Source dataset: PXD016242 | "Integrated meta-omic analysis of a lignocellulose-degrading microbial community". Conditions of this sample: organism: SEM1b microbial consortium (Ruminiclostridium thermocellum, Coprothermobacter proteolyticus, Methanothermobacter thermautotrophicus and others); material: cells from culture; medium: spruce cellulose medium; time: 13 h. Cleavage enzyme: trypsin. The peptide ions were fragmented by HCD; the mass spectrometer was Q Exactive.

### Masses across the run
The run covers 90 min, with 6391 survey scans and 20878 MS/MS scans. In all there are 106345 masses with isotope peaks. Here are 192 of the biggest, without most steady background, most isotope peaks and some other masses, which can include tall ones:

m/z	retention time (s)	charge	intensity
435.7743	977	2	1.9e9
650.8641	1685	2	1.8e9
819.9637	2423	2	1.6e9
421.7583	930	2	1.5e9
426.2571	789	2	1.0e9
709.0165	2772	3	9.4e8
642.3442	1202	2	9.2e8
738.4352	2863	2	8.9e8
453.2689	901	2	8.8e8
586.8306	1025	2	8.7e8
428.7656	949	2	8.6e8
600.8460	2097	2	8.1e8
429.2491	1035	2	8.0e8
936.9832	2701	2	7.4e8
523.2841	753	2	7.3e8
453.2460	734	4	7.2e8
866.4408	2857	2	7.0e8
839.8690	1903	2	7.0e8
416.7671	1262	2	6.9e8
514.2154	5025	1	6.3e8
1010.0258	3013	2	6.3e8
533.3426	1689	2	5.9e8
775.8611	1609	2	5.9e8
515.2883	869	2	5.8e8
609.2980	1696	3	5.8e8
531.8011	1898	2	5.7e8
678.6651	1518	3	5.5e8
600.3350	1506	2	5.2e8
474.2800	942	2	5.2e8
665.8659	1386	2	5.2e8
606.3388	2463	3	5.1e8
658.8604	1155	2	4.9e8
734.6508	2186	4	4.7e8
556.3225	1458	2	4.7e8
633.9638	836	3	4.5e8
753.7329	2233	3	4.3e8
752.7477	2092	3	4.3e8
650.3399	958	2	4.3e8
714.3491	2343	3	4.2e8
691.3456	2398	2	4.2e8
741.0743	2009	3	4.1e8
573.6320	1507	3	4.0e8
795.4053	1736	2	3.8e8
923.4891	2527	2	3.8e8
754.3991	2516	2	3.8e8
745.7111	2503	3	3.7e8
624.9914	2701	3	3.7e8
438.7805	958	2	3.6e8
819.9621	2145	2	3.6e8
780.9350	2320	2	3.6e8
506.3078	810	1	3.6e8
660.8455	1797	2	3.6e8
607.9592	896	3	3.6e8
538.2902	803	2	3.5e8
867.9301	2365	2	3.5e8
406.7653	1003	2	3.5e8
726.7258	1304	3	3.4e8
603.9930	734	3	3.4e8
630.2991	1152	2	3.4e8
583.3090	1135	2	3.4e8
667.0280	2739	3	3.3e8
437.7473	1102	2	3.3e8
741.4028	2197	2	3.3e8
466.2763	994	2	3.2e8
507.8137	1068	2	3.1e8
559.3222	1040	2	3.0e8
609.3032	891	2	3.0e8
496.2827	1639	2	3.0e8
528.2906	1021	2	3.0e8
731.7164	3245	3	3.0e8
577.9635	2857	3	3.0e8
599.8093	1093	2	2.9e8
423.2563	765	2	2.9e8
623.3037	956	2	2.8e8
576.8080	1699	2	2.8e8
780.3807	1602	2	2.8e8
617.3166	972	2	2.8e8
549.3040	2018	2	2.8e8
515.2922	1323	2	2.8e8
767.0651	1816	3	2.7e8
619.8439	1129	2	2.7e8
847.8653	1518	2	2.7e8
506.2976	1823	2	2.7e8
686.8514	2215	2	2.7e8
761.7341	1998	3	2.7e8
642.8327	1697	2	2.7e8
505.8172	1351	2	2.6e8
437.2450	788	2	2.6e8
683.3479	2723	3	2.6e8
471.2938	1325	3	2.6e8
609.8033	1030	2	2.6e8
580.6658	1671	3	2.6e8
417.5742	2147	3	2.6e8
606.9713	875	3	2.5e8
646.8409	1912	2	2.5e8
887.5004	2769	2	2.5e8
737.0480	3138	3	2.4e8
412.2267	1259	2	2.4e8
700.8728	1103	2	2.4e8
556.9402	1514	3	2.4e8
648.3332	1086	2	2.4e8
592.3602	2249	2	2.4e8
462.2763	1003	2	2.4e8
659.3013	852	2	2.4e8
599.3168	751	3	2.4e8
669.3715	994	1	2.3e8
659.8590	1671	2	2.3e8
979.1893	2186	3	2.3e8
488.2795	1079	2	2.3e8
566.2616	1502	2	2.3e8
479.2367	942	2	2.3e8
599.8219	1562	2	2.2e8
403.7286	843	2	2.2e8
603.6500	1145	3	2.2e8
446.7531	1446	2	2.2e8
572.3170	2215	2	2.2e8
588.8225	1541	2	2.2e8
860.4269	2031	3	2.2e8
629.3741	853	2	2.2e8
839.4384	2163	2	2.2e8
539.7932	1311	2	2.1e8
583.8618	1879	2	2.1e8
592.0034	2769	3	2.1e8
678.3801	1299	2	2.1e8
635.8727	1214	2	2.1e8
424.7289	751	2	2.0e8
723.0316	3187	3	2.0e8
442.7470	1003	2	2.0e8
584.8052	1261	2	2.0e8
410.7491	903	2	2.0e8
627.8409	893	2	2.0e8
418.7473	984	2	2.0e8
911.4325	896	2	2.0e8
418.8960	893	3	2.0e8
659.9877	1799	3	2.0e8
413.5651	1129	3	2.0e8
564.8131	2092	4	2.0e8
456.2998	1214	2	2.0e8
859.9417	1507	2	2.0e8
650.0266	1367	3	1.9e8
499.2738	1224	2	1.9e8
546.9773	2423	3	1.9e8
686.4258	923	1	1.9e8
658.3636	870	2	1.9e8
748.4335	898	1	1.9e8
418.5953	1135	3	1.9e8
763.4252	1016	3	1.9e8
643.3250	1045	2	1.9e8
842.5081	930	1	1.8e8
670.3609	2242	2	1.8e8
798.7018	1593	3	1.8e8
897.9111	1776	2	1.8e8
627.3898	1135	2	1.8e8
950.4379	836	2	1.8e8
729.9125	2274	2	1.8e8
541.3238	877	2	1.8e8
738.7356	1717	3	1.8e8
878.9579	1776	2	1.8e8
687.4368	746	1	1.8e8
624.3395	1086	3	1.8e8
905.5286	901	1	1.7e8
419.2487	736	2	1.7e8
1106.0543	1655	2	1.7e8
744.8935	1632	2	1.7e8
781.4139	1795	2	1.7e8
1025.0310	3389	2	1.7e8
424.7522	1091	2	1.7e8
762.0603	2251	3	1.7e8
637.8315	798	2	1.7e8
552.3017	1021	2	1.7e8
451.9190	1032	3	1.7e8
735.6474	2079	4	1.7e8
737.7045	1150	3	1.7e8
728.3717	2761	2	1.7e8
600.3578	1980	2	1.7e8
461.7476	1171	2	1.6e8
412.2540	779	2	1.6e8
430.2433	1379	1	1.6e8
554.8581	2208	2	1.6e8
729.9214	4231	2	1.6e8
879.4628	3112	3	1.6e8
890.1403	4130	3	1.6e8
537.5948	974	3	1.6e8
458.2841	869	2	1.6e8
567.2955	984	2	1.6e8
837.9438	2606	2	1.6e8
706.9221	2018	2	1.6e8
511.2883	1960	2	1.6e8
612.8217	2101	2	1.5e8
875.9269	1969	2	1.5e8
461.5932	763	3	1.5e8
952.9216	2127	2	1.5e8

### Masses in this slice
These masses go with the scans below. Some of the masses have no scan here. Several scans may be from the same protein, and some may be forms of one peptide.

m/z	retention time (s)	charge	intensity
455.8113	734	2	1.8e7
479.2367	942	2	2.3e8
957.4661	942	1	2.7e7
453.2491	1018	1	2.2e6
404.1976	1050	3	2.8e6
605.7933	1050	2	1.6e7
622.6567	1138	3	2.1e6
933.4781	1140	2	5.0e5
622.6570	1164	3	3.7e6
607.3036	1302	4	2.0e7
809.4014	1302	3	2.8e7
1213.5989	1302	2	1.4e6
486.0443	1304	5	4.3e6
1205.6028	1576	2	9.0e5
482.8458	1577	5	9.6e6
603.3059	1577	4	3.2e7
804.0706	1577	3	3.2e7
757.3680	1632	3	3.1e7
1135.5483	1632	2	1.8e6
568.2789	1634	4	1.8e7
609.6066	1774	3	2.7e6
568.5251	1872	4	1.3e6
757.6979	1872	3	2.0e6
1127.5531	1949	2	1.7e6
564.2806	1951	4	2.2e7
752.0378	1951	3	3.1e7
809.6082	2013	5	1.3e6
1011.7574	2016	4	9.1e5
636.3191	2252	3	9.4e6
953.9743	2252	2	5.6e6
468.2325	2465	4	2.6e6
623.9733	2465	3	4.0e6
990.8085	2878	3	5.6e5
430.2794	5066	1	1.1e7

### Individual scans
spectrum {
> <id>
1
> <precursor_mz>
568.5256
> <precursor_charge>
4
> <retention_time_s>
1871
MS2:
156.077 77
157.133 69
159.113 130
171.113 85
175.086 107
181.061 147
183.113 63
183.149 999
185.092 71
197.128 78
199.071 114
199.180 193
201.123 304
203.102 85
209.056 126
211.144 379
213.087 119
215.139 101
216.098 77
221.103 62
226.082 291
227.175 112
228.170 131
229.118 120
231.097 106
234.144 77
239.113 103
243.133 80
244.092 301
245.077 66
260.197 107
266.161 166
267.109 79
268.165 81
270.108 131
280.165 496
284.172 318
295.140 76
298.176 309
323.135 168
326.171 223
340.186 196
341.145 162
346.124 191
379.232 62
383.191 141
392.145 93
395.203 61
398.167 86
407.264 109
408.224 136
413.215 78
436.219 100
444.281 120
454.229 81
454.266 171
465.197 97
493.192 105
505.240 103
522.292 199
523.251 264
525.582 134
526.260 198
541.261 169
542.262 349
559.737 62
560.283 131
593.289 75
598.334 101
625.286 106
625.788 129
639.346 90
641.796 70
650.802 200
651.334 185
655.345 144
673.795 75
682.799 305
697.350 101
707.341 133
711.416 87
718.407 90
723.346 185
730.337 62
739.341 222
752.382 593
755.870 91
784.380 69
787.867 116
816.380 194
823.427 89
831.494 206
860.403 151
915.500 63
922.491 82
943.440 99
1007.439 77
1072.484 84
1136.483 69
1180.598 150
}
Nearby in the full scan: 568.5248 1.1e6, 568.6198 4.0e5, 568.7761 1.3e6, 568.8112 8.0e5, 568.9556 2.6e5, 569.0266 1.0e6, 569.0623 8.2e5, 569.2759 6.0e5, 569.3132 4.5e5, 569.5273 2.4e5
Best hit: ENPISVGPLDLQ[Deamidated]M[Oxidation]HYFEHK - confident
Fragment ions:
mz,ion
216.10,a2
226.08,b2-18
244.09,b2
266.16,y2-18
268.17,int GPL
280.17,int PIS-18
284.17,y2
298.18,int PIS
323.14,b3-18
326.17,int PLD
341.15,b3
383.19,int GPLD
395.20,y3-18
413.22,y3
436.22,b4-18
454.23,b4
454.27,int PISVG
523.25,b5-18
525.58,y12^3
541.26,b5
559.74,y8-18^2
560.28,y4
593.29,y9-64^2
625.29,y9^2
625.79,y9^2 isotope
650.80,y10-64^2
673.80,y10-18^2
682.80,y10^2
697.35,b7
707.34,y11-64^2
723.35,y5
730.34,y11-18^2
739.34,y11^2
755.87,y12-64^2
784.38,y13-64^2
787.87,y12^2
816.38,y13^2
860.40,y6
943.44,y7-64
1007.44,y7
1072.48,y8-64
1136.48,y8

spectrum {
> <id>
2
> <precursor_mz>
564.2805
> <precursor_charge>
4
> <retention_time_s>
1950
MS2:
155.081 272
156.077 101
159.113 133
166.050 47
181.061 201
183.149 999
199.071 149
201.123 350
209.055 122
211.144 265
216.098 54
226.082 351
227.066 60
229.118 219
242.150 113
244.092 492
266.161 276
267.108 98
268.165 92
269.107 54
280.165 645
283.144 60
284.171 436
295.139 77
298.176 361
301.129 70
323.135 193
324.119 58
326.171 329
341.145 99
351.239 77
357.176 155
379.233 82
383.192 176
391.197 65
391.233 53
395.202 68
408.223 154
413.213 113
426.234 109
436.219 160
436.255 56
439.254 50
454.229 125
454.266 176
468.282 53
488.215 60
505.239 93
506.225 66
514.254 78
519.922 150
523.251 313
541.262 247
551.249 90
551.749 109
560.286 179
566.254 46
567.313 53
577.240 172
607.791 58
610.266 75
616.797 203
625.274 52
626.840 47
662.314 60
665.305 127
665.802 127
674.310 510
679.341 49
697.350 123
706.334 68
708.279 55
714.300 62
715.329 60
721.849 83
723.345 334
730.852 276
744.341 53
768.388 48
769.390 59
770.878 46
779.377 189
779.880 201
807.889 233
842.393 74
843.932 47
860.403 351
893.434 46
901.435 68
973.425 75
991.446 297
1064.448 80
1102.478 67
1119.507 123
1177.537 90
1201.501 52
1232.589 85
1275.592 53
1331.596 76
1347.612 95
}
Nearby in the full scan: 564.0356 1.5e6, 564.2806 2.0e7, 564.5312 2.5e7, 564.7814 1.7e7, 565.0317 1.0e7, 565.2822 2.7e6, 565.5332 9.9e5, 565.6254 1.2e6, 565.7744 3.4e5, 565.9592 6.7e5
Compared with scan 1, the neutral mass is about 16.98 Da lighter. Shared peaks include scan 1's b4, b5, b7, y2, y3, y4, y5 and y6. Shifted by that mass, divided by the ion's charge: scan 1's y8 to 1119.51, y9^2 to 616.80, y10^2 to 674.31, y11^2 to 730.85, y12^2 to 779.38.
Best hit: ENPISVGPLDLQMHYFEHK - confident
Fragment ions:
mz,ion
155.08,int GP
183.15,int PI-28
201.12,int IS
211.14,int PI
216.10,a2
226.08,b2-18
227.07,b2-17
229.12,int LD
242.15,int LQ
244.09,b2
266.16,y2-18
267.11,int EH
268.17,int GPL
269.11,int MH
280.17,int PIS-18
284.17,y2
298.18,int PIS
301.13,int HY
323.14,b3-18
324.12,b3-17
326.17,int PLD
341.15,b3
357.18,int DLQ
383.19,int GPLD
395.20,y3-18
413.21,y3
426.23,a4
436.22,b4-18
439.25,int PLDL
454.23,b4
454.27,int PISVG
488.22,int DLQM
519.92,y12^3
523.25,b5-18
541.26,b5
551.25,y8-18^2
551.75,y8-18^2 isotope
560.29,y4
567.31,int PLDLQ
577.24,int HYFE
607.79,y9-18^2
616.80,y9^2
665.31,y10-18^2
665.80,y10-17^2
674.31,y10^2
679.34,b7-18
697.35,b7
721.85,y11-18^2
723.35,y5
730.85,y11^2
779.38,y12^2
779.88,y12^2 isotope
807.89,y13^2
842.39,y6-18
860.40,y6
973.43,y7-18
991.45,y7
1102.48,y8-17
1119.51,y8
1232.59,y9
1347.61,y10

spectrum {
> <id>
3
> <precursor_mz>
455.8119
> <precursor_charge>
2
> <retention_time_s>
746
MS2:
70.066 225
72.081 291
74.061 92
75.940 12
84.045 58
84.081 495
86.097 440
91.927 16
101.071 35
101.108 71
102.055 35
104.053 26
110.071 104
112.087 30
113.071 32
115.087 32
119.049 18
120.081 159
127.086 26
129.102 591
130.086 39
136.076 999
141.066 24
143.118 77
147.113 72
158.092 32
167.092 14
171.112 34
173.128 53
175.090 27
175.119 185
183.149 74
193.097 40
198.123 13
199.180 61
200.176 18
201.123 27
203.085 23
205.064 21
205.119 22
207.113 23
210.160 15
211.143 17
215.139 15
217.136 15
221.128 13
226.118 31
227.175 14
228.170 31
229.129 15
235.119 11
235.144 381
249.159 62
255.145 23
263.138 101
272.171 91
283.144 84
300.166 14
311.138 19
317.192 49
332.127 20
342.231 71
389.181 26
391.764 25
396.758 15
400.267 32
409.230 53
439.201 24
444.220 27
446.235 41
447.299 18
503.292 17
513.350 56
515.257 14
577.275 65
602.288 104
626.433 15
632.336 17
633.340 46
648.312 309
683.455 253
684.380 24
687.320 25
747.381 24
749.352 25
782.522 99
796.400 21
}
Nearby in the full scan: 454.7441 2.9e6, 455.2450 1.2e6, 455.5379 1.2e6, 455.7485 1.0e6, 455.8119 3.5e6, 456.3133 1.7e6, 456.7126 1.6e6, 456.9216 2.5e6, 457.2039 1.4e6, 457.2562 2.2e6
Best hit: KVGLIKPR - confident
Fragment ions:
mz,ion
70.07,Imm-P
72.08,Imm-V
84.08,Imm-K-17
86.10,Imm-L/I
101.11,a1
112.09,Imm-R-17
158.09,y1-17
175.12,y1
200.18,a2
210.16,b2-18
211.14,b2-17
228.17,b2
255.15,y2-17
272.17,y2
342.23,y6^2
391.76,y7^2
400.27,y3
447.30,parent-17^2
513.35,y4
626.43,y5
683.46,y6
782.52,y7

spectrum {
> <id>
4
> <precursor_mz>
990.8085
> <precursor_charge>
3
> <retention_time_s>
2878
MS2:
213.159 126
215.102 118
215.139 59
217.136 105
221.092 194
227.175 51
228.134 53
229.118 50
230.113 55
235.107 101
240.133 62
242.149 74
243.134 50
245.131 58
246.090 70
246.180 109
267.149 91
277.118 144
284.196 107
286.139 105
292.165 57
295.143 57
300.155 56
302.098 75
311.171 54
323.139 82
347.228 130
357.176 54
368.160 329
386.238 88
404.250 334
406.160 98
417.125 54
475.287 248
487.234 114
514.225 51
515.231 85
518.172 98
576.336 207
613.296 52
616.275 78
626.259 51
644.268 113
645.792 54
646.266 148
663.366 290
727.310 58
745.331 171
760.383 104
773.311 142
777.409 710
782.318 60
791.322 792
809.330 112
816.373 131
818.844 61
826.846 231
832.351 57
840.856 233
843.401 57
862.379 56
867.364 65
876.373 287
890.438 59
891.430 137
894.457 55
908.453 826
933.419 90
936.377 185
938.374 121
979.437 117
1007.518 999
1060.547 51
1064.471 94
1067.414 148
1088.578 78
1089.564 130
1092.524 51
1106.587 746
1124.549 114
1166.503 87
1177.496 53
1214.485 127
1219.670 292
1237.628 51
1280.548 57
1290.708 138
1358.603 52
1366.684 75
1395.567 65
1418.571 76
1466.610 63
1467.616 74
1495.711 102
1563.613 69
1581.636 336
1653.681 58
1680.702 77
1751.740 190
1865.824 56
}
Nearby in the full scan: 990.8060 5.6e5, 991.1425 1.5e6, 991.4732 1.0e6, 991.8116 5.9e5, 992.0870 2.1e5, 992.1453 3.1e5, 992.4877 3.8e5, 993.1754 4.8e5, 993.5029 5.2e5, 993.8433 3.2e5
Best hit: YGFFEEYKTDDADVAIVVMNSTAGTVK - confident
Fragment ions:
mz,ion
213.16,int IV
215.10,int DV
221.09,b2
230.11,int TAG
246.09,int MN
246.18,y2
267.15,int FF-28
277.12,int FE
284.20,int VAI
286.14,int ADV
292.17,int YK
295.14,int FF
302.10,int DDA
347.23,y3
357.18,int ADVA
368.16,b3
386.24,y4-18
404.25,y4
406.16,int FEE
417.13,int DDAD
475.29,y5
487.23,a4
515.23,b4
576.34,y6
616.28,a5
626.26,b5-18
644.27,b5
663.37,y7
760.38,y8-17
773.31,b6
777.41,y8
782.32,b13-18^2
791.32,b13^2
840.86,b14^2
867.36,b15-18^2
876.37,b15^2
890.44,y9-18
891.43,y9-17
908.45,y9
936.38,b7
1007.52,y10
1064.47,b8
1088.58,y11-18
1089.56,y11-17
1106.59,y11
1219.67,y12
1280.55,b10
1290.71,y13
1395.57,b11
1466.61,b12
1467.62,b12 isotope
1563.61,b13-18
1581.64,b13
1680.70,b14
1751.74,b15

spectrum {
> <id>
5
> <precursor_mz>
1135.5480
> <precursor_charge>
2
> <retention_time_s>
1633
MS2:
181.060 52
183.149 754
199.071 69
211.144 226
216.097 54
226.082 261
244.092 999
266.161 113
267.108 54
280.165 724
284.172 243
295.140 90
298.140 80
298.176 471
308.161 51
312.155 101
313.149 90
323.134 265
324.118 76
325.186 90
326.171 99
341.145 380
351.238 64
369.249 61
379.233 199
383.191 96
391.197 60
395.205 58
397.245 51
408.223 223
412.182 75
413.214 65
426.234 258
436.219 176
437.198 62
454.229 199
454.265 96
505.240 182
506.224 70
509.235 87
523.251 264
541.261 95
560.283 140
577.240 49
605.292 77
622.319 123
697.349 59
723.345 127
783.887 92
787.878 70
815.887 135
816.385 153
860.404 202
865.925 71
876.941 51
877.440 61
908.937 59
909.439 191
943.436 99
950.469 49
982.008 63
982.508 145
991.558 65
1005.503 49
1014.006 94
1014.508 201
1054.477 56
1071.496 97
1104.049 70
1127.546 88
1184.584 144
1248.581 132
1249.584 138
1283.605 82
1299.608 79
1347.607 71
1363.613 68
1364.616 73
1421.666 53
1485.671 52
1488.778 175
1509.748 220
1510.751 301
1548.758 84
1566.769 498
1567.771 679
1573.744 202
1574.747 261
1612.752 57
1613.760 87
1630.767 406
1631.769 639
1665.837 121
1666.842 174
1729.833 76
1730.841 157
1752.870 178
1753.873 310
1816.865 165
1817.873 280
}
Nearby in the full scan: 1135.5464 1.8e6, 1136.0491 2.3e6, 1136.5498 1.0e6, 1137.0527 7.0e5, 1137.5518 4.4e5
Relative to scan 1, this peptide measures about 0.99 Da lighter. The peaks in common include that scan's b4, b5, b7, y2, y3, y4, y5 and y6. Shifted by that mass, divided by the ion's charge: scan 1's y13^2 to 815.89.
Best hit: ENPISVGPLDLQM[Oxidation]HYFEHK - confident
Fragment ions:
mz,ion
216.10,a2
226.08,b2-18
244.09,b2
266.16,y2-18
280.17,int PIS-18
284.17,y2
298.18,int PIS
313.15,a3
323.13,b3-18
324.12,b3-17
325.19,int NPI
326.17,int PLD
341.15,b3
383.19,int GPLD
395.21,y3-18
397.25,int PISV
413.21,y3
426.23,a4
436.22,b4-18
437.20,b4-17
454.23,b4
454.27,int PISVG
523.25,b5-18
541.26,b5
560.28,y4
577.24,int HYFE
622.32,b6-18
697.35,b7
723.35,y5
783.89,y13-64^2
815.89,y13^2
816.39,y13^2 isotope
860.40,y6
876.94,y15-64^2
877.44,y15-64^2 isotope
908.94,y15^2
943.44,y7-64
982.01,y17-64^2
982.51,y17-64^2 isotope
1014.01,y17^2
1014.51,y17^2 isotope
1071.50,y8-64
1184.58,y9-64
1248.58,y9
1249.58,y9 isotope
1299.61,y10-64
1363.61,y10
1364.62,y10 isotope
1509.75,y12-64
1510.75,y12-64 isotope
1566.77,y13-64
1567.77,y13-64 isotope
1573.74,y12
1574.75,y12 isotope
1612.75,y13-18
1613.76,y13-18 isotope
1630.77,y13
1631.77,y13 isotope
1665.84,y14-64
1666.84,y14-64 isotope
1729.83,y14
1730.84,y14 isotope
1752.87,y15-64
1753.87,y15-64 isotope
1816.87,y15
1817.87,y15 isotope

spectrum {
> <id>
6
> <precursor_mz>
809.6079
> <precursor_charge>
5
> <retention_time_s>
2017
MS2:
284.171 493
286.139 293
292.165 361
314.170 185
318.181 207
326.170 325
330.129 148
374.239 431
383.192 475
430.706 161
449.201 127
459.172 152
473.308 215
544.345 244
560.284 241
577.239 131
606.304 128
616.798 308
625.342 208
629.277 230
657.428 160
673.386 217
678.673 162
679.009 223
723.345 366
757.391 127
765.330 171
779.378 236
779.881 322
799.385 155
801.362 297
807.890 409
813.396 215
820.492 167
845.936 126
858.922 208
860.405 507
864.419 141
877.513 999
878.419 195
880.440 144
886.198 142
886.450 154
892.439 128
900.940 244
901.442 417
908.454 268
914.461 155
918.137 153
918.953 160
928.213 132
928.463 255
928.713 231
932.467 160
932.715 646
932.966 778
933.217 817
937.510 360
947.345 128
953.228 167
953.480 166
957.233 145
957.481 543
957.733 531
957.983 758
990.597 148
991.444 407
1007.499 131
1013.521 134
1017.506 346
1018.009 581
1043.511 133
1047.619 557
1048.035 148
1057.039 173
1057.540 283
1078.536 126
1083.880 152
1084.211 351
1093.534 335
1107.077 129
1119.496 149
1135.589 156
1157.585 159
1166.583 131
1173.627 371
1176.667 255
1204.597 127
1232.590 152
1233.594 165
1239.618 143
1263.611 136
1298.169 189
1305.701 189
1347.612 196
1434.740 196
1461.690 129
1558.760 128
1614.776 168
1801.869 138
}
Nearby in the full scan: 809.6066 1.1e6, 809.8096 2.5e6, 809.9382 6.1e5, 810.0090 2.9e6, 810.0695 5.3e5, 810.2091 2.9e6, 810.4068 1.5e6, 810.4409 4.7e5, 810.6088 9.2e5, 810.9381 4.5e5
Compared with scan 2, the neutral mass is about 1789.91 Da heavier. The peaks in common include scan 2's y6, y7, y8, y9, y9^2, y10, y12^2 and y13^2.
Best hit: AFVGEYKPTHYLLDRENPISVGPLDLQMHYFEHK - probable
Fragment ions:
mz,ion
284.17,y2
286.14,int VGE
318.18,b3
326.17,int PLD
383.19,int GPLD
430.71,y6^2
449.20,int VGEY
560.28,y4
577.24,int HYFE
616.80,y9^2
678.67,b17^3
679.01,b17^3 isotope
723.35,y5
779.38,y12^2
779.88,y12^2 isotope
807.89,y13^2
860.41,y6
900.94,y15^2
901.44,y15^2 isotope
957.48,y16^2
957.98,y16^2 isotope
991.44,y7
1017.51,b17^2
1018.01,b17^2 isotope
1083.88,y27^3
1084.21,y27^3 isotope
1119.50,y8
1157.59,b20-17^2
1232.59,y9
1233.59,y9 isotope
1347.61,y10
1614.78,y13
Likely also present: IAEEEGIGYIAVLNK [z=2] - b3 314.17, y3 374.24, y4 473.31, y5 544.35, b6 629.28, y6 657.43, b8 799.39, y7 820.49, y8 877.51, y9 990.60, y10 1047.62, y11 1176.67, y12 1305.70, y13 1434.74

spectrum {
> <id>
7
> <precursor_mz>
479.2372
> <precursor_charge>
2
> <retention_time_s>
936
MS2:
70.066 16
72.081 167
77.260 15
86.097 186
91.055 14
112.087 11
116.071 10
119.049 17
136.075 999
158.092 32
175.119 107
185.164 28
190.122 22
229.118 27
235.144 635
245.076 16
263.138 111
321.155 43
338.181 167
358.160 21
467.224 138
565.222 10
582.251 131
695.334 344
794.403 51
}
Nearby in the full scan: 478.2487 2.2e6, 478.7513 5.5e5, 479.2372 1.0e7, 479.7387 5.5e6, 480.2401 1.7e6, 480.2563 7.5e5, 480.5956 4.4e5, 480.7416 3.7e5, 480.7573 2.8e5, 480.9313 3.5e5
Best hit: YVIDEYR - confident
Fragment ions:
mz,ion
72.08,Imm-V
86.10,Imm-L/I
112.09,Imm-R-17
136.08,Imm-Y
158.09,y1-17
175.12,y1
229.12,int ID
235.14,a2
245.08,int DE
263.14,b2
321.16,y2-17
338.18,y2
358.16,int IDE
467.22,y3
565.22,y4-17
582.25,y4
695.33,y5
794.40,y6

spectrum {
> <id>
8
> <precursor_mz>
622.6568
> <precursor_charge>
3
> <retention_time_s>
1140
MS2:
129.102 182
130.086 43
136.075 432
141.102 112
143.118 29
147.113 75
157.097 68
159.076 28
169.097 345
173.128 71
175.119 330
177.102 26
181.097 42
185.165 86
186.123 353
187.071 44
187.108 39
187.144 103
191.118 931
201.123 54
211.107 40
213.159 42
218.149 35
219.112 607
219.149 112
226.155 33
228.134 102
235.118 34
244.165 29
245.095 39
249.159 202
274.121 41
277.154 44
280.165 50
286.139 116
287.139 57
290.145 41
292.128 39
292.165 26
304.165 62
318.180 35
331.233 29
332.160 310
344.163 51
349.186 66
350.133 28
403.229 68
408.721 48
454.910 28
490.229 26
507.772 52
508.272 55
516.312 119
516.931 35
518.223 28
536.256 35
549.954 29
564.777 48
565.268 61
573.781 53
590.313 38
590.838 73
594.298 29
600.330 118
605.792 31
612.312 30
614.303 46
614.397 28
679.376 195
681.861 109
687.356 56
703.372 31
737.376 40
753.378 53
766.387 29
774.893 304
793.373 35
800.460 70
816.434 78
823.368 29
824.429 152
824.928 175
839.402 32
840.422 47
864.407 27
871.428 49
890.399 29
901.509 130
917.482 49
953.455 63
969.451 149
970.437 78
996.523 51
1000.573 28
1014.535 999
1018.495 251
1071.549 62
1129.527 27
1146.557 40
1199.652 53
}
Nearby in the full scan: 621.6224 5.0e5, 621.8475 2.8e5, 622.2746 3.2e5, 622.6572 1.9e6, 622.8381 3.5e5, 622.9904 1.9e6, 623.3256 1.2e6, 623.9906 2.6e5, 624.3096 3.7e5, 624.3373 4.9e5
Best hit: AFVGEYK[Carbamidomethyl]PTHYLLDR - probable
Fragment ions:
mz,ion
129.10,int VG-28
136.08,Imm-Y
157.10,int VG
159.08,int GE-28
175.12,y1
187.07,int GE
191.12,a2
219.11,b2
249.16,int YL-28
277.15,int YL
286.14,int VGE
290.15,y2
304.17,int FVG
318.18,b3
349.19,int YK[Carbamidomethyl]
350.13,int GEY
403.23,y3
408.72,y6^2
507.77,y8^2
508.27,y8^2 isotope
516.31,y4
516.93,y12^3
549.95,y13^3
594.30,b10^2
600.33,y9^2
612.31,int PTHYL
679.38,y5
681.86,y10^2
737.38,y11-18^2
766.39,y12-17^2
774.89,y12^2
816.43,y6
824.43,y13^2
824.93,y13^2 isotope
917.48,y7
996.52,y8-18
1014.54,y8
1199.65,y9

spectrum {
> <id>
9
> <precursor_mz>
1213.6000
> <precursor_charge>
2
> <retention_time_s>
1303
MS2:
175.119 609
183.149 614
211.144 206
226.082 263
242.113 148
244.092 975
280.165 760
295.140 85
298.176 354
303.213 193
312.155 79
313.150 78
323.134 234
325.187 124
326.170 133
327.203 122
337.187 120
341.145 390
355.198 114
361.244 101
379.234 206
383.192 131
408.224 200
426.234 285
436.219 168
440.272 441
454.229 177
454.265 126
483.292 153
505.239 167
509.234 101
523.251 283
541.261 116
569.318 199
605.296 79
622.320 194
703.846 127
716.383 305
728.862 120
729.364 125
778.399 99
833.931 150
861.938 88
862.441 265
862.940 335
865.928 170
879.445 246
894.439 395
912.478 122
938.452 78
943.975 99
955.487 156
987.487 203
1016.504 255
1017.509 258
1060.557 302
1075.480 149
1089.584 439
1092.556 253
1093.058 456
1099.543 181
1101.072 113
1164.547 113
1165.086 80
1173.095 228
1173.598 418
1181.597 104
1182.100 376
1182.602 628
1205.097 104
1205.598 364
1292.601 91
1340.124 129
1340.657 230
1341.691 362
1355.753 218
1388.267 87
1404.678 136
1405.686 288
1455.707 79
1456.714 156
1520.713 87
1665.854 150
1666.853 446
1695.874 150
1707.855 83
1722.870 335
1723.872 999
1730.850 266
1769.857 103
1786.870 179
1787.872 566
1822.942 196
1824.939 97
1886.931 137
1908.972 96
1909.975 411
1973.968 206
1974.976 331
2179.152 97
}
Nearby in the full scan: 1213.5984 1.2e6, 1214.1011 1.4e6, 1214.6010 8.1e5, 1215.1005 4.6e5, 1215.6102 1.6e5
Compared with scan 5, the neutral mass is about 156.10 Da heavier. Shared peaks include that scan's b2, b3, b4 and b5. Moved by the same mass: that scan's y2 to 440.27 (y3 here), y3 to 569.32 (y4 here), y4 to 716.38 (y5 here), y5 to 879.45 (y6 here), y6 to 1016.50 (y7 here).
Best hit: ENPISVGPLDLQM[Oxidation]HYFEHKR - confident
Fragment ions:
mz,ion
175.12,y1
226.08,b2-18
244.09,b2
280.17,int PIS-18
298.18,int PIS
303.21,y2
313.15,a3
323.13,b3-18
325.19,int NPI
326.17,int PLD
341.15,b3
383.19,int GPLD
426.23,a4
436.22,b4-18
440.27,y3
454.23,b4
454.27,int PISVG
523.25,b5-18
541.26,b5
569.32,y4
622.32,b6-18
716.38,y5
879.45,y6
1016.50,y7
1017.51,y7 isotope
1099.54,y8-64
1181.60,parent-64^2
1404.68,y10
1455.71,y11-64
1665.85,y13-64
1722.87,y14-64
1786.87,y14
1908.97,y16-64

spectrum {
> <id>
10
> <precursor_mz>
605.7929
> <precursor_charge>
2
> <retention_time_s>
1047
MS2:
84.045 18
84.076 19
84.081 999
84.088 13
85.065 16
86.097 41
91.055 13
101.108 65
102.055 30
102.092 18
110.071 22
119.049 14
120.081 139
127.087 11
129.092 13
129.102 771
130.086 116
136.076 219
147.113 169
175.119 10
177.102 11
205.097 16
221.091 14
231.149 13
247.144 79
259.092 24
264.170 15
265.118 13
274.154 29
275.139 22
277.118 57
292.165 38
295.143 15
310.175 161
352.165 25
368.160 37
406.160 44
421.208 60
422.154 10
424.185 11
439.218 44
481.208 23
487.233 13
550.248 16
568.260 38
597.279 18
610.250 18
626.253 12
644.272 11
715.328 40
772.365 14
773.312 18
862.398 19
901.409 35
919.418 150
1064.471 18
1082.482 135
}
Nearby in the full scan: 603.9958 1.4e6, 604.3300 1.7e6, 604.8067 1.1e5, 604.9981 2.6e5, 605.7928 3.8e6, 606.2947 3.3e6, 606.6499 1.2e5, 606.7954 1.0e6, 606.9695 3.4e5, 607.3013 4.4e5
Best hit: KYGFFEEYK - confident
Fragment ions:
mz,ion
84.05,Imm-E-18
84.08,Imm-K-17
101.11,a1
102.06,Imm-E
120.08,Imm-F
129.10,y1-18
130.09,y1-17
136.08,Imm-Y
147.11,y1
264.17,a2
274.15,b2-18
275.14,b2-17
292.17,b2
310.18,y2
352.17,int GFF
368.16,int YGF
406.16,int FEE
421.21,y3-18
422.15,int EEY
424.19,int FFE
439.22,y3
481.21,int GFFE
550.25,y4-18
568.26,y4
597.28,parent-17^2
715.33,y5
772.37,b6
862.40,y6
901.41,b7
919.42,y7
1064.47,b8
1082.48,y8

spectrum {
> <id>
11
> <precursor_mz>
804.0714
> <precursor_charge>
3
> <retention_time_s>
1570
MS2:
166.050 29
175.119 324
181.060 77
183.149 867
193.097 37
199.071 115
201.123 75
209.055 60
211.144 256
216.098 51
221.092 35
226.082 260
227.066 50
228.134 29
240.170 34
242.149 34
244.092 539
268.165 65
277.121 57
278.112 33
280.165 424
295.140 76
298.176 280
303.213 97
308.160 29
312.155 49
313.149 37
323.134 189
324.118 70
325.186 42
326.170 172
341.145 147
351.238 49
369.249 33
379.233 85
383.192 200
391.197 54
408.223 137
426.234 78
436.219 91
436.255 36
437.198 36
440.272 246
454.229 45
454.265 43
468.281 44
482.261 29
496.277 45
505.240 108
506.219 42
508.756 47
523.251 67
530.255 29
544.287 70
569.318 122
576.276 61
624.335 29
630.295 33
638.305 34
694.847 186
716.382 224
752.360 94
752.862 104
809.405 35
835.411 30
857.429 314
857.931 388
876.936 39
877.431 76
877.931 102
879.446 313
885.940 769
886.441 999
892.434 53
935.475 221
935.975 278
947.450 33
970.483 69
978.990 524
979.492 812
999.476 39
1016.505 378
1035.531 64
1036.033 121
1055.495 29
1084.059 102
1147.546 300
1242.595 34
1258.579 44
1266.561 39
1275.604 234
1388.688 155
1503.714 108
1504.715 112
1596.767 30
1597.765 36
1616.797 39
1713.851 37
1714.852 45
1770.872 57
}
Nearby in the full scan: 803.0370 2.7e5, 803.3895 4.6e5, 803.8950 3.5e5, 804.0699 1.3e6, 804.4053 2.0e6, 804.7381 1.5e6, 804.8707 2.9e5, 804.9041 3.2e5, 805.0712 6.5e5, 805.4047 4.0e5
Against scan 9, the neutral mass is about 15.99 Da lighter. The peaks in common include scan 9's b4, y1, y2, y3, y4, y5, y6 and y7. Shifted by that mass: that scan's y10 to 1388.69, y14 to 1770.87.
Best hit: ENPISVGPLDLQMHYFEHKR - confident
Fragment ions:
mz,ion
175.12,y1
183.15,int PI-28
201.12,int IS
211.14,int PI
216.10,a2
226.08,b2-18
227.07,b2-17
242.15,int LQ
244.09,b2
268.17,int GPL
280.17,int PIS-18
298.18,int PIS
303.21,y2
313.15,a3
323.13,b3-18
324.12,b3-17
325.19,int NPI
326.17,int PLD
341.15,b3
383.19,int GPLD
426.23,a4
436.22,b4-18
437.20,b4-17
440.27,y3
454.23,b4
454.27,int PISVG
508.76,y7^2
523.25,b5-18
569.32,y4
638.31,y9^2
694.85,y10^2
716.38,y5
752.36,y11^2
752.86,y11^2 isotope
857.43,y13^2
857.93,y13^2 isotope
876.94,y14-18^2
877.43,y14-17^2
877.93,y14-17^2 isotope
879.45,y6
885.94,y14^2
886.44,y14^2 isotope
935.48,y15^2
935.98,y15^2 isotope
970.48,y16-17^2
978.99,y16^2
979.49,y16^2 isotope
999.48,y7-17
1016.51,y7
1035.53,y17^2
1036.03,y17^2 isotope
1084.06,y18^2
1147.55,y8
1258.58,y9-17
1275.60,y9
1388.69,y10
1503.71,y11
1504.72,y11 isotope
1616.80,y12
1713.85,y13
1714.85,y13 isotope
1770.87,y14

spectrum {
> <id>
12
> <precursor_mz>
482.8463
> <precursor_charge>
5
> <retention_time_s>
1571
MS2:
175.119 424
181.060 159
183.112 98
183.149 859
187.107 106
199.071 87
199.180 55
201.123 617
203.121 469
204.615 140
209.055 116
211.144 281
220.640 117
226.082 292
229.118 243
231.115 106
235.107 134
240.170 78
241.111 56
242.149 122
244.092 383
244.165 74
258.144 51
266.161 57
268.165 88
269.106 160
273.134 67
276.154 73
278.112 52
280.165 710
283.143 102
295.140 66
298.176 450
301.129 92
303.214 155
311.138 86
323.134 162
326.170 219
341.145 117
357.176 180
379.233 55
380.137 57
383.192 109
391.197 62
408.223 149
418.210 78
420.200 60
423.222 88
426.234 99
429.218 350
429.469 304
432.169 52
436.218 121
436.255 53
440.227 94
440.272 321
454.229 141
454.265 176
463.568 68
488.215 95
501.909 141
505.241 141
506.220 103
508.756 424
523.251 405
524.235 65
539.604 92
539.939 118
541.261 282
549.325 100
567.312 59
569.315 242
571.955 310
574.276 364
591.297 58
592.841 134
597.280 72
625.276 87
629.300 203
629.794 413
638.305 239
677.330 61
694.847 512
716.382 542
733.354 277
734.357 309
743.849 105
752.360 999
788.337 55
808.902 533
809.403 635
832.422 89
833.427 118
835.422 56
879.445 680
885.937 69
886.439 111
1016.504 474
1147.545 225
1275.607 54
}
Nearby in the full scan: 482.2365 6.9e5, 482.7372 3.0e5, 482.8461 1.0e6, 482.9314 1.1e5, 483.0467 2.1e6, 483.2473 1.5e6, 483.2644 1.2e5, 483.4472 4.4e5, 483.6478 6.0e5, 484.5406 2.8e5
The same neutral mass as scan 11, in a different charge state and at about the same time. Shared peaks include that scan's y7, y7^2, y8, y9, y9^2, y10^2, y11^2 and y14^2.
Best hit: ENPISVGPLDLQMHYFEHKR - confident
Fragment ions:
mz,ion
175.12,y1
183.11,int IS-18
183.15,int PI-28
187.11,int SV
201.12,int IS
211.14,int PI
220.64,y3^2
226.08,b2-18
229.12,int LD
241.11,int MH-28
242.15,int LQ
244.09,b2
266.16,int HK
268.17,int GPL
269.11,int MH
273.13,int HY-28
276.15,y4-18^2
280.17,int PIS-18
283.14,int YF-28
298.18,int PIS
301.13,int HY
303.21,y2
311.14,int YF
323.13,b3-18
326.17,int PLD
341.15,b3
357.18,int DLQ
383.19,int GPLD
426.23,a4
432.17,int MHY
436.22,b4-18
440.23,y6^2
440.27,y3
454.23,b4
454.27,int PISVG
463.57,y10^3
488.22,int DLQM
501.91,y11^3
508.76,y7^2
523.25,b5-18
524.24,b5-17
539.60,y12^3
539.94,y12^3 isotope
541.26,b5
567.31,int PLDLQ
569.32,y4
571.96,y13^3
574.28,y8^2
629.30,y9-18^2
629.79,y9-17^2
638.31,y9^2
694.85,y10^2
716.38,y5
743.85,y11-17^2
752.36,y11^2
808.90,y12^2
809.40,y12^2 isotope
879.45,y6
885.94,y14^2
886.44,y14^2 isotope
1016.50,y7
1147.55,y8
1275.61,y9

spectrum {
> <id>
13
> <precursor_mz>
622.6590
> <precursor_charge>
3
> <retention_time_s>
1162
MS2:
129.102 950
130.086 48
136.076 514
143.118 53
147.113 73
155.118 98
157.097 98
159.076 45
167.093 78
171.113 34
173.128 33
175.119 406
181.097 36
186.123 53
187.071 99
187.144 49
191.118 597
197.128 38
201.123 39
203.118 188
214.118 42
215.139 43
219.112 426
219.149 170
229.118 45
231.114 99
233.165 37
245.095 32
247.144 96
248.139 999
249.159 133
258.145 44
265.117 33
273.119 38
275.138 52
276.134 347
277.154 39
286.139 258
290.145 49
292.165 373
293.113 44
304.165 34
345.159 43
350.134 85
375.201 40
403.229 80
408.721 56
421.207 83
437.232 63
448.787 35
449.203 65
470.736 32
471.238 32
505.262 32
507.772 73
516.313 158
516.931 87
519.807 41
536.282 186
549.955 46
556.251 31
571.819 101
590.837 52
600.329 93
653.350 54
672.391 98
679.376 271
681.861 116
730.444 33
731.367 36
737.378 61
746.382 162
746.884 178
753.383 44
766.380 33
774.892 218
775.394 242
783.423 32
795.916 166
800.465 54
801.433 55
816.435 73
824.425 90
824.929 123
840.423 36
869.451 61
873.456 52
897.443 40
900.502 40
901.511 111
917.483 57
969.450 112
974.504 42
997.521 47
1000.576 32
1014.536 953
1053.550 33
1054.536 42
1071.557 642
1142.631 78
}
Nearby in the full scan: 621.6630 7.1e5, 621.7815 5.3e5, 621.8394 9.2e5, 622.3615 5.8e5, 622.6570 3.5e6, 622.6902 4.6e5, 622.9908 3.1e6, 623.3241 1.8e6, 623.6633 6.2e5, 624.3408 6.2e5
Same precursor as scan 8 and at about the same time. A modification may sit on another residue here, which would move the fragments between the two sites. Recurring here: scan 8's y4, y5, y9^2, y10^2, y12^2, y12^3, y13^2 and y13^3.
Best hit: AFVGEYKPTH[Carbamidomethyl]YLLDR - likely
Fragment ions:
mz,ion
136.08,Imm-Y
175.12,y1
191.12,a2
219.11,b2
273.12,y2-17
286.14,int VGE
290.15,y2
304.17,int FVG
350.13,int GEY
375.20,b4
403.23,y3
421.21,int EYK
437.23,y6^2
449.20,int VGEY
471.24,int H[Carbamidomethyl]YL
505.26,int YLLD
516.31,y4
516.93,y12^3
536.28,y8^2
549.96,y13^3
556.25,int PTH[Carbamidomethyl]Y
600.33,y9^2
679.38,y5
681.86,y10^2
737.38,y11-18^2
746.38,y11^2
746.88,y11^2 isotope
766.38,y12-17^2
774.89,y12^2
775.39,y12^2 isotope
824.43,y13^2
824.93,y13^2 isotope
873.46,y6
974.50,y7
1053.55,y8-18
1054.54,y8-17
1071.56,y8

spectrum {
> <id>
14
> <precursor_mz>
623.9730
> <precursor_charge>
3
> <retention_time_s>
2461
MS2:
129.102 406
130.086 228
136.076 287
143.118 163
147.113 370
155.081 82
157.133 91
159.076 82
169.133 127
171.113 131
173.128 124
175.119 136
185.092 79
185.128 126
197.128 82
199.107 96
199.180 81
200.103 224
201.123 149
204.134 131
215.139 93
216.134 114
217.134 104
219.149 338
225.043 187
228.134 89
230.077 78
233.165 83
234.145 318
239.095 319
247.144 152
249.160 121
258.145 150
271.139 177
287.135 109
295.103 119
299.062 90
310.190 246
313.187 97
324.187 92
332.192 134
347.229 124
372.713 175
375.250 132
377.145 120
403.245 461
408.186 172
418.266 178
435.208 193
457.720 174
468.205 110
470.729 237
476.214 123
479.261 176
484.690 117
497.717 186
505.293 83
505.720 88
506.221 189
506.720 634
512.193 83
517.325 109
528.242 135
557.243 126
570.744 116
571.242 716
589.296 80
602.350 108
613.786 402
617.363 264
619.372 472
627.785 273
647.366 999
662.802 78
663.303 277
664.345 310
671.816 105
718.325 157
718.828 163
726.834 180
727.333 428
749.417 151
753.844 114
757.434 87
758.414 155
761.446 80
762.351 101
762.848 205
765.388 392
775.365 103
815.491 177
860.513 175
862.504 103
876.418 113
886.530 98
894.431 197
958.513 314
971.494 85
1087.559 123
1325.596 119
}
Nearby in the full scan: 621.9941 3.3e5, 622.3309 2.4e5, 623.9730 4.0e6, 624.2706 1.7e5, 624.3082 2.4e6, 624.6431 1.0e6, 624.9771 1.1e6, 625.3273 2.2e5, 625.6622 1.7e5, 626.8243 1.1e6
Best hit: VFRPFPVDELAQALSK with an iron(III) ion in place of three protons (+52.911 Da); the site is not settled - probable
Fragment ions:
mz,ion
129.10,y1-18
130.09,y1-17
147.11,y1
201.12,y4-17^2
216.13,y2-18
219.15,a2
234.15,y2
247.14,b2
271.14,int AQA
313.19,int LAQ
324.19,b5^2
347.23,y3
372.71,b6^2
375.25,a3
403.25,b3
418.27,y4
617.36,y6
619.37,a5
647.37,b5
662.80,b11^2
726.83,b12^2
762.35,b13^2
958.51,b8

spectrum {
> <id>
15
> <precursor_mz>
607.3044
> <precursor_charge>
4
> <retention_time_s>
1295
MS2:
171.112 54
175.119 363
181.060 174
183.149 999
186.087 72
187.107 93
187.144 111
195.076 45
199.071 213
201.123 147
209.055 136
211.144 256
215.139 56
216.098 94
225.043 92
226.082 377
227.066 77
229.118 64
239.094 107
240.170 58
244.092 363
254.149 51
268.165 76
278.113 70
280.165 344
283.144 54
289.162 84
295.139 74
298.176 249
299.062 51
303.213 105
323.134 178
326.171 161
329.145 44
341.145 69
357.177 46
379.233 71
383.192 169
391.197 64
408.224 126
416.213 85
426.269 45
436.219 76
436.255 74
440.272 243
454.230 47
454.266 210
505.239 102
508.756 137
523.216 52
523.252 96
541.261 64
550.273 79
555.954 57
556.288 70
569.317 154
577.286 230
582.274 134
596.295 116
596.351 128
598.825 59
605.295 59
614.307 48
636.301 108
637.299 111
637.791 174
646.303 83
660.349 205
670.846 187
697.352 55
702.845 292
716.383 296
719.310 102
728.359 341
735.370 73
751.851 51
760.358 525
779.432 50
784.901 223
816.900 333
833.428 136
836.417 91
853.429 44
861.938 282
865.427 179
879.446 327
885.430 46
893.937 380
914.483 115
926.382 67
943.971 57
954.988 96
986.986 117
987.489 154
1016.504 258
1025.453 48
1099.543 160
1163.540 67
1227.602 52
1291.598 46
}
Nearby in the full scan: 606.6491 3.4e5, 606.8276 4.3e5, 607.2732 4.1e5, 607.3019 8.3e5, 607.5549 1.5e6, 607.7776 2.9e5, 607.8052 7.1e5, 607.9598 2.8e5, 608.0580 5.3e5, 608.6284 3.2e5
Same neutral mass as scan 9, at another charge and at about the same time. Shared peaks include that scan's b5, y1, y2, y3, y4, y5, y6 and y7.
Best hit: ENPISVGPLDLQM[Oxidation]HYFEHKR - confident
Fragment ions:
mz,ion
175.12,y1
183.15,int PI-28
187.11,int SV
201.12,int IS
211.14,int PI
216.10,a2
226.08,b2-18
227.07,b2-17
229.12,int LD
244.09,b2
254.15,int VGP
268.17,int GPL
280.17,int PIS-18
298.18,int PIS
303.21,y2
323.13,b3-18
326.17,int PLD
341.15,b3
357.18,int DLQ
383.19,int GPLD
436.22,b4-18
440.27,y3
454.23,b4
454.27,int PISVG
508.76,y7^2
523.25,b5-18
541.26,b5
550.27,y8-64^2
569.32,y4
577.29,y13^3
582.27,y8^2
596.30,y14^3
614.31,y9-64^2
637.30,y9-18^2
637.79,y9-17^2
646.30,y9^2
670.85,y10-64^2
697.35,b7
702.85,y10^2
716.38,y5
728.36,y11-64^2
751.85,y11-17^2
760.36,y11^2
784.90,y12-64^2
816.90,y12^2
833.43,y13-64^2
861.94,y14-64^2
865.43,y13^2
879.45,y6
885.43,y14-17^2
893.94,y14^2
954.99,y16-64^2
986.99,y16^2
987.49,y16^2 isotope
1016.50,y7
1099.54,y8-64
1163.54,y8
1227.60,y9-64
1291.60,y9

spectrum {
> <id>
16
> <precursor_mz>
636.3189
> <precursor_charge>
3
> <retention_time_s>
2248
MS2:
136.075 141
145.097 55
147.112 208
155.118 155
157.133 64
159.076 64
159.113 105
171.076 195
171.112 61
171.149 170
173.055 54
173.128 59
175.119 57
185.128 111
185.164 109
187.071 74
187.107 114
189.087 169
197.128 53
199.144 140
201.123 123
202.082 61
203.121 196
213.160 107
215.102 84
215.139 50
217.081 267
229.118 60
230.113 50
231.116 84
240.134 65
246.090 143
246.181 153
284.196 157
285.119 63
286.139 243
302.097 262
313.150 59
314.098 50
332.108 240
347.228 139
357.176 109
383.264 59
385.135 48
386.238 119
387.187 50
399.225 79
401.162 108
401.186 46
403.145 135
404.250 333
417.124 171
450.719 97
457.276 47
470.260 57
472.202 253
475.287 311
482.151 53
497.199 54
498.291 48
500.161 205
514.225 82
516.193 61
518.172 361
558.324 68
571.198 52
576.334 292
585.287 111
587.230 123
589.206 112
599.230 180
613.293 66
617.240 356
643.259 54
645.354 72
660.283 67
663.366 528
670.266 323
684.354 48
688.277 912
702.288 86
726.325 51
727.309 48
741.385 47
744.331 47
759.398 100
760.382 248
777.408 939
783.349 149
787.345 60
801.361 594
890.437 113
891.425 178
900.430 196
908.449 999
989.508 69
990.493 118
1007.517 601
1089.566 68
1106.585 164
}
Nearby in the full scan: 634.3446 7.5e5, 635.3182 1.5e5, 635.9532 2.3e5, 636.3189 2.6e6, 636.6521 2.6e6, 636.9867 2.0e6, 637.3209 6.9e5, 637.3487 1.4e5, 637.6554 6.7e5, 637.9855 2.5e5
Compared with scan 4, the neutral mass is about 1063.47 Da lighter. Shared peaks include scan 4's y4, y5, y6, y7, y8, y9, y10 and y11. Moved by the same mass: that scan's b10 to 217.08 (b2 here), b12 to 403.15 (b4 here), b13 to 518.17 (b5 here), b14 to 617.24 (b6 here), b15 to 688.28 (b7 here).
Best hit: TDDADVAIVVMNSTAGTVK - confident
Fragment ions:
mz,ion
147.11,y1
157.13,int AI-28
159.08,int GT
171.11,int VA
171.15,int VV-28
173.13,int TV-28
185.13,int AI
185.16,int IV-28
187.07,int DA
187.11,int DV-28
189.09,a2
199.14,int VV
201.12,int TV
202.08,int NS
203.12,int VM-28
213.16,int IV
215.10,int DV
217.08,b2
230.11,int TAG
231.12,int VM
246.09,int MN
246.18,y2
284.20,int VAI
286.14,int ADV
302.10,int DDA
314.10,b3-18
332.11,b3
347.23,y3
357.18,int ADVA
383.26,int VAIV
385.14,b4-18
386.24,y4-18
399.23,int DVAI
403.15,b4
404.25,y4
417.12,int DDAD
457.28,y5-18
475.29,y5
500.16,b5-18
518.17,b5
558.32,y6-18
576.33,y6
599.23,b6-18
617.24,b6
645.35,y7-18
660.28,a7
663.37,y7
670.27,b7-18
688.28,b7
759.40,y8-18
760.38,y8-17
777.41,y8
783.35,b8-18
801.36,b8
890.44,y9-18
891.43,y9-17
900.43,b9
908.45,y9
989.51,y10-18
990.49,y10-17
1007.52,y10
1089.57,y11-17
1106.59,y11

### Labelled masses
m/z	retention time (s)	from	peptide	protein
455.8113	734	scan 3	KVGLIKPR	Pyruvate flavodoxin/ferredoxin oxidoreductase domain protein (A3DI15)
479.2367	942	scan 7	YVIDEYR	Pyruvate flavodoxin/ferredoxin oxidoreductase domain protein (A3DI15)
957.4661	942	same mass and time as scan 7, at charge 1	YVIDEYR	Pyruvate flavodoxin/ferredoxin oxidoreductase domain protein (A3DI15)
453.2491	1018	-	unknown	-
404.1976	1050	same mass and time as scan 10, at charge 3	KYGFFEEYK	Pyruvate flavodoxin/ferredoxin oxidoreductase domain protein (A3DI15)
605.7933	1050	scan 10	KYGFFEEYK	Pyruvate flavodoxin/ferredoxin oxidoreductase domain protein (A3DI15)
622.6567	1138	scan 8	AFVGEYK[Carbamidomethyl]PTHYLLDR	Pyruvate flavodoxin/ferredoxin oxidoreductase domain protein (A3DI15)
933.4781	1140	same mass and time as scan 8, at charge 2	AFVGEYK[Carbamidomethyl]PTHYLLDR	Pyruvate flavodoxin/ferredoxin oxidoreductase domain protein (A3DI15)
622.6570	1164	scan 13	AFVGEYKPTH[Carbamidomethyl]YLLDR (uncertain)	Pyruvate flavodoxin/ferredoxin oxidoreductase domain protein (A3DI15), if the peptide is right
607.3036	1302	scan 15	ENPISVGPLDLQM[Oxidation]HYFEHKR	Pyruvate flavodoxin/ferredoxin oxidoreductase domain protein (A3DI15)
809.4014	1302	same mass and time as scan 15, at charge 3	ENPISVGPLDLQM[Oxidation]HYFEHKR	Pyruvate flavodoxin/ferredoxin oxidoreductase domain protein (A3DI15)
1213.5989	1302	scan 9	ENPISVGPLDLQM[Oxidation]HYFEHKR	Pyruvate flavodoxin/ferredoxin oxidoreductase domain protein (A3DI15)
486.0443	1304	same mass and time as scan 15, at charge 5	ENPISVGPLDLQM[Oxidation]HYFEHKR	Pyruvate flavodoxin/ferredoxin oxidoreductase domain protein (A3DI15)
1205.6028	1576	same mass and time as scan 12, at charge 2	ENPISVGPLDLQMHYFEHKR	Pyruvate flavodoxin/ferredoxin oxidoreductase domain protein (A3DI15)
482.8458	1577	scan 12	ENPISVGPLDLQMHYFEHKR	Pyruvate flavodoxin/ferredoxin oxidoreductase domain protein (A3DI15)
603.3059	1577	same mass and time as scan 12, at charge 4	ENPISVGPLDLQMHYFEHKR	Pyruvate flavodoxin/ferredoxin oxidoreductase domain protein (A3DI15)
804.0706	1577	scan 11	ENPISVGPLDLQMHYFEHKR	Pyruvate flavodoxin/ferredoxin oxidoreductase domain protein (A3DI15)
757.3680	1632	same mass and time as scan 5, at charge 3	ENPISVGPLDLQM[Oxidation]HYFEHK	Pyruvate flavodoxin/ferredoxin oxidoreductase domain protein (A3DI15)
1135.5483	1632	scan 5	ENPISVGPLDLQM[Oxidation]HYFEHK	Pyruvate flavodoxin/ferredoxin oxidoreductase domain protein (A3DI15)
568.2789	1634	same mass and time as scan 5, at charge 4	ENPISVGPLDLQM[Oxidation]HYFEHK	Pyruvate flavodoxin/ferredoxin oxidoreductase domain protein (A3DI15)
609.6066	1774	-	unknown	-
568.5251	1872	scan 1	ENPISVGPLDLQ[Deamidated]M[Oxidation]HYFEHK	Pyruvate flavodoxin/ferredoxin oxidoreductase domain protein (A3DI15)
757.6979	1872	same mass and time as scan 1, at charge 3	ENPISVGPLDLQ[Deamidated]M[Oxidation]HYFEHK	Pyruvate flavodoxin/ferredoxin oxidoreductase domain protein (A3DI15)
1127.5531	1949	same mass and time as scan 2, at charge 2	ENPISVGPLDLQMHYFEHK	Pyruvate flavodoxin/ferredoxin oxidoreductase domain protein (A3DI15)
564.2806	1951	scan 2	ENPISVGPLDLQMHYFEHK	Pyruvate flavodoxin/ferredoxin oxidoreductase domain protein (A3DI15)
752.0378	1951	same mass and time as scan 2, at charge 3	ENPISVGPLDLQMHYFEHK	Pyruvate flavodoxin/ferredoxin oxidoreductase domain protein (A3DI15)
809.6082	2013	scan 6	AFVGEYKPTHYLLDRENPISVGPLDLQMHYFEHK	Pyruvate flavodoxin/ferredoxin oxidoreductase domain protein (A3DI15)
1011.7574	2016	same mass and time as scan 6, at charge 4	AFVGEYKPTHYLLDRENPISVGPLDLQMHYFEHK	Pyruvate flavodoxin/ferredoxin oxidoreductase domain protein (A3DI15)
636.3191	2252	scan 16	TDDADVAIVVMNSTAGTVK	Pyruvate flavodoxin/ferredoxin oxidoreductase domain protein (A3DI15)
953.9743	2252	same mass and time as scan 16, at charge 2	TDDADVAIVVMNSTAGTVK	Pyruvate flavodoxin/ferredoxin oxidoreductase domain protein (A3DI15)
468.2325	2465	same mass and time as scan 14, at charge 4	VFRPFPVDELAQALSK plus an iron(III) ion in place of three protons (+52.911 Da), site not determined	Pyruvate flavodoxin/ferredoxin oxidoreductase domain protein (A3DI15)
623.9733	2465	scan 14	VFRPFPVDELAQALSK and an iron(III) ion in place of three protons (+52.911 Da), position not fixed by the fragments	Pyruvate flavodoxin/ferredoxin oxidoreductase domain protein (A3DI15)
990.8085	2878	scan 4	YGFFEEYKTDDADVAIVVMNSTAGTVK	Pyruvate flavodoxin/ferredoxin oxidoreductase domain protein (A3DI15)
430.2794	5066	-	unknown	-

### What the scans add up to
- Scans 1, 2, 3, 4, 5, 6, 7, 8, 9, 10, 11, 12, 14, 15 and 16: 10 peptides of Pyruvate flavodoxin/ferredoxin oxidoreductase domain protein (Cthe_2392, A3DI15, Acetivibrio thermocellus). These scans cover residues 189-223, 250-284 and 289-312 of its 394 residues. Scan 13 may belong here too.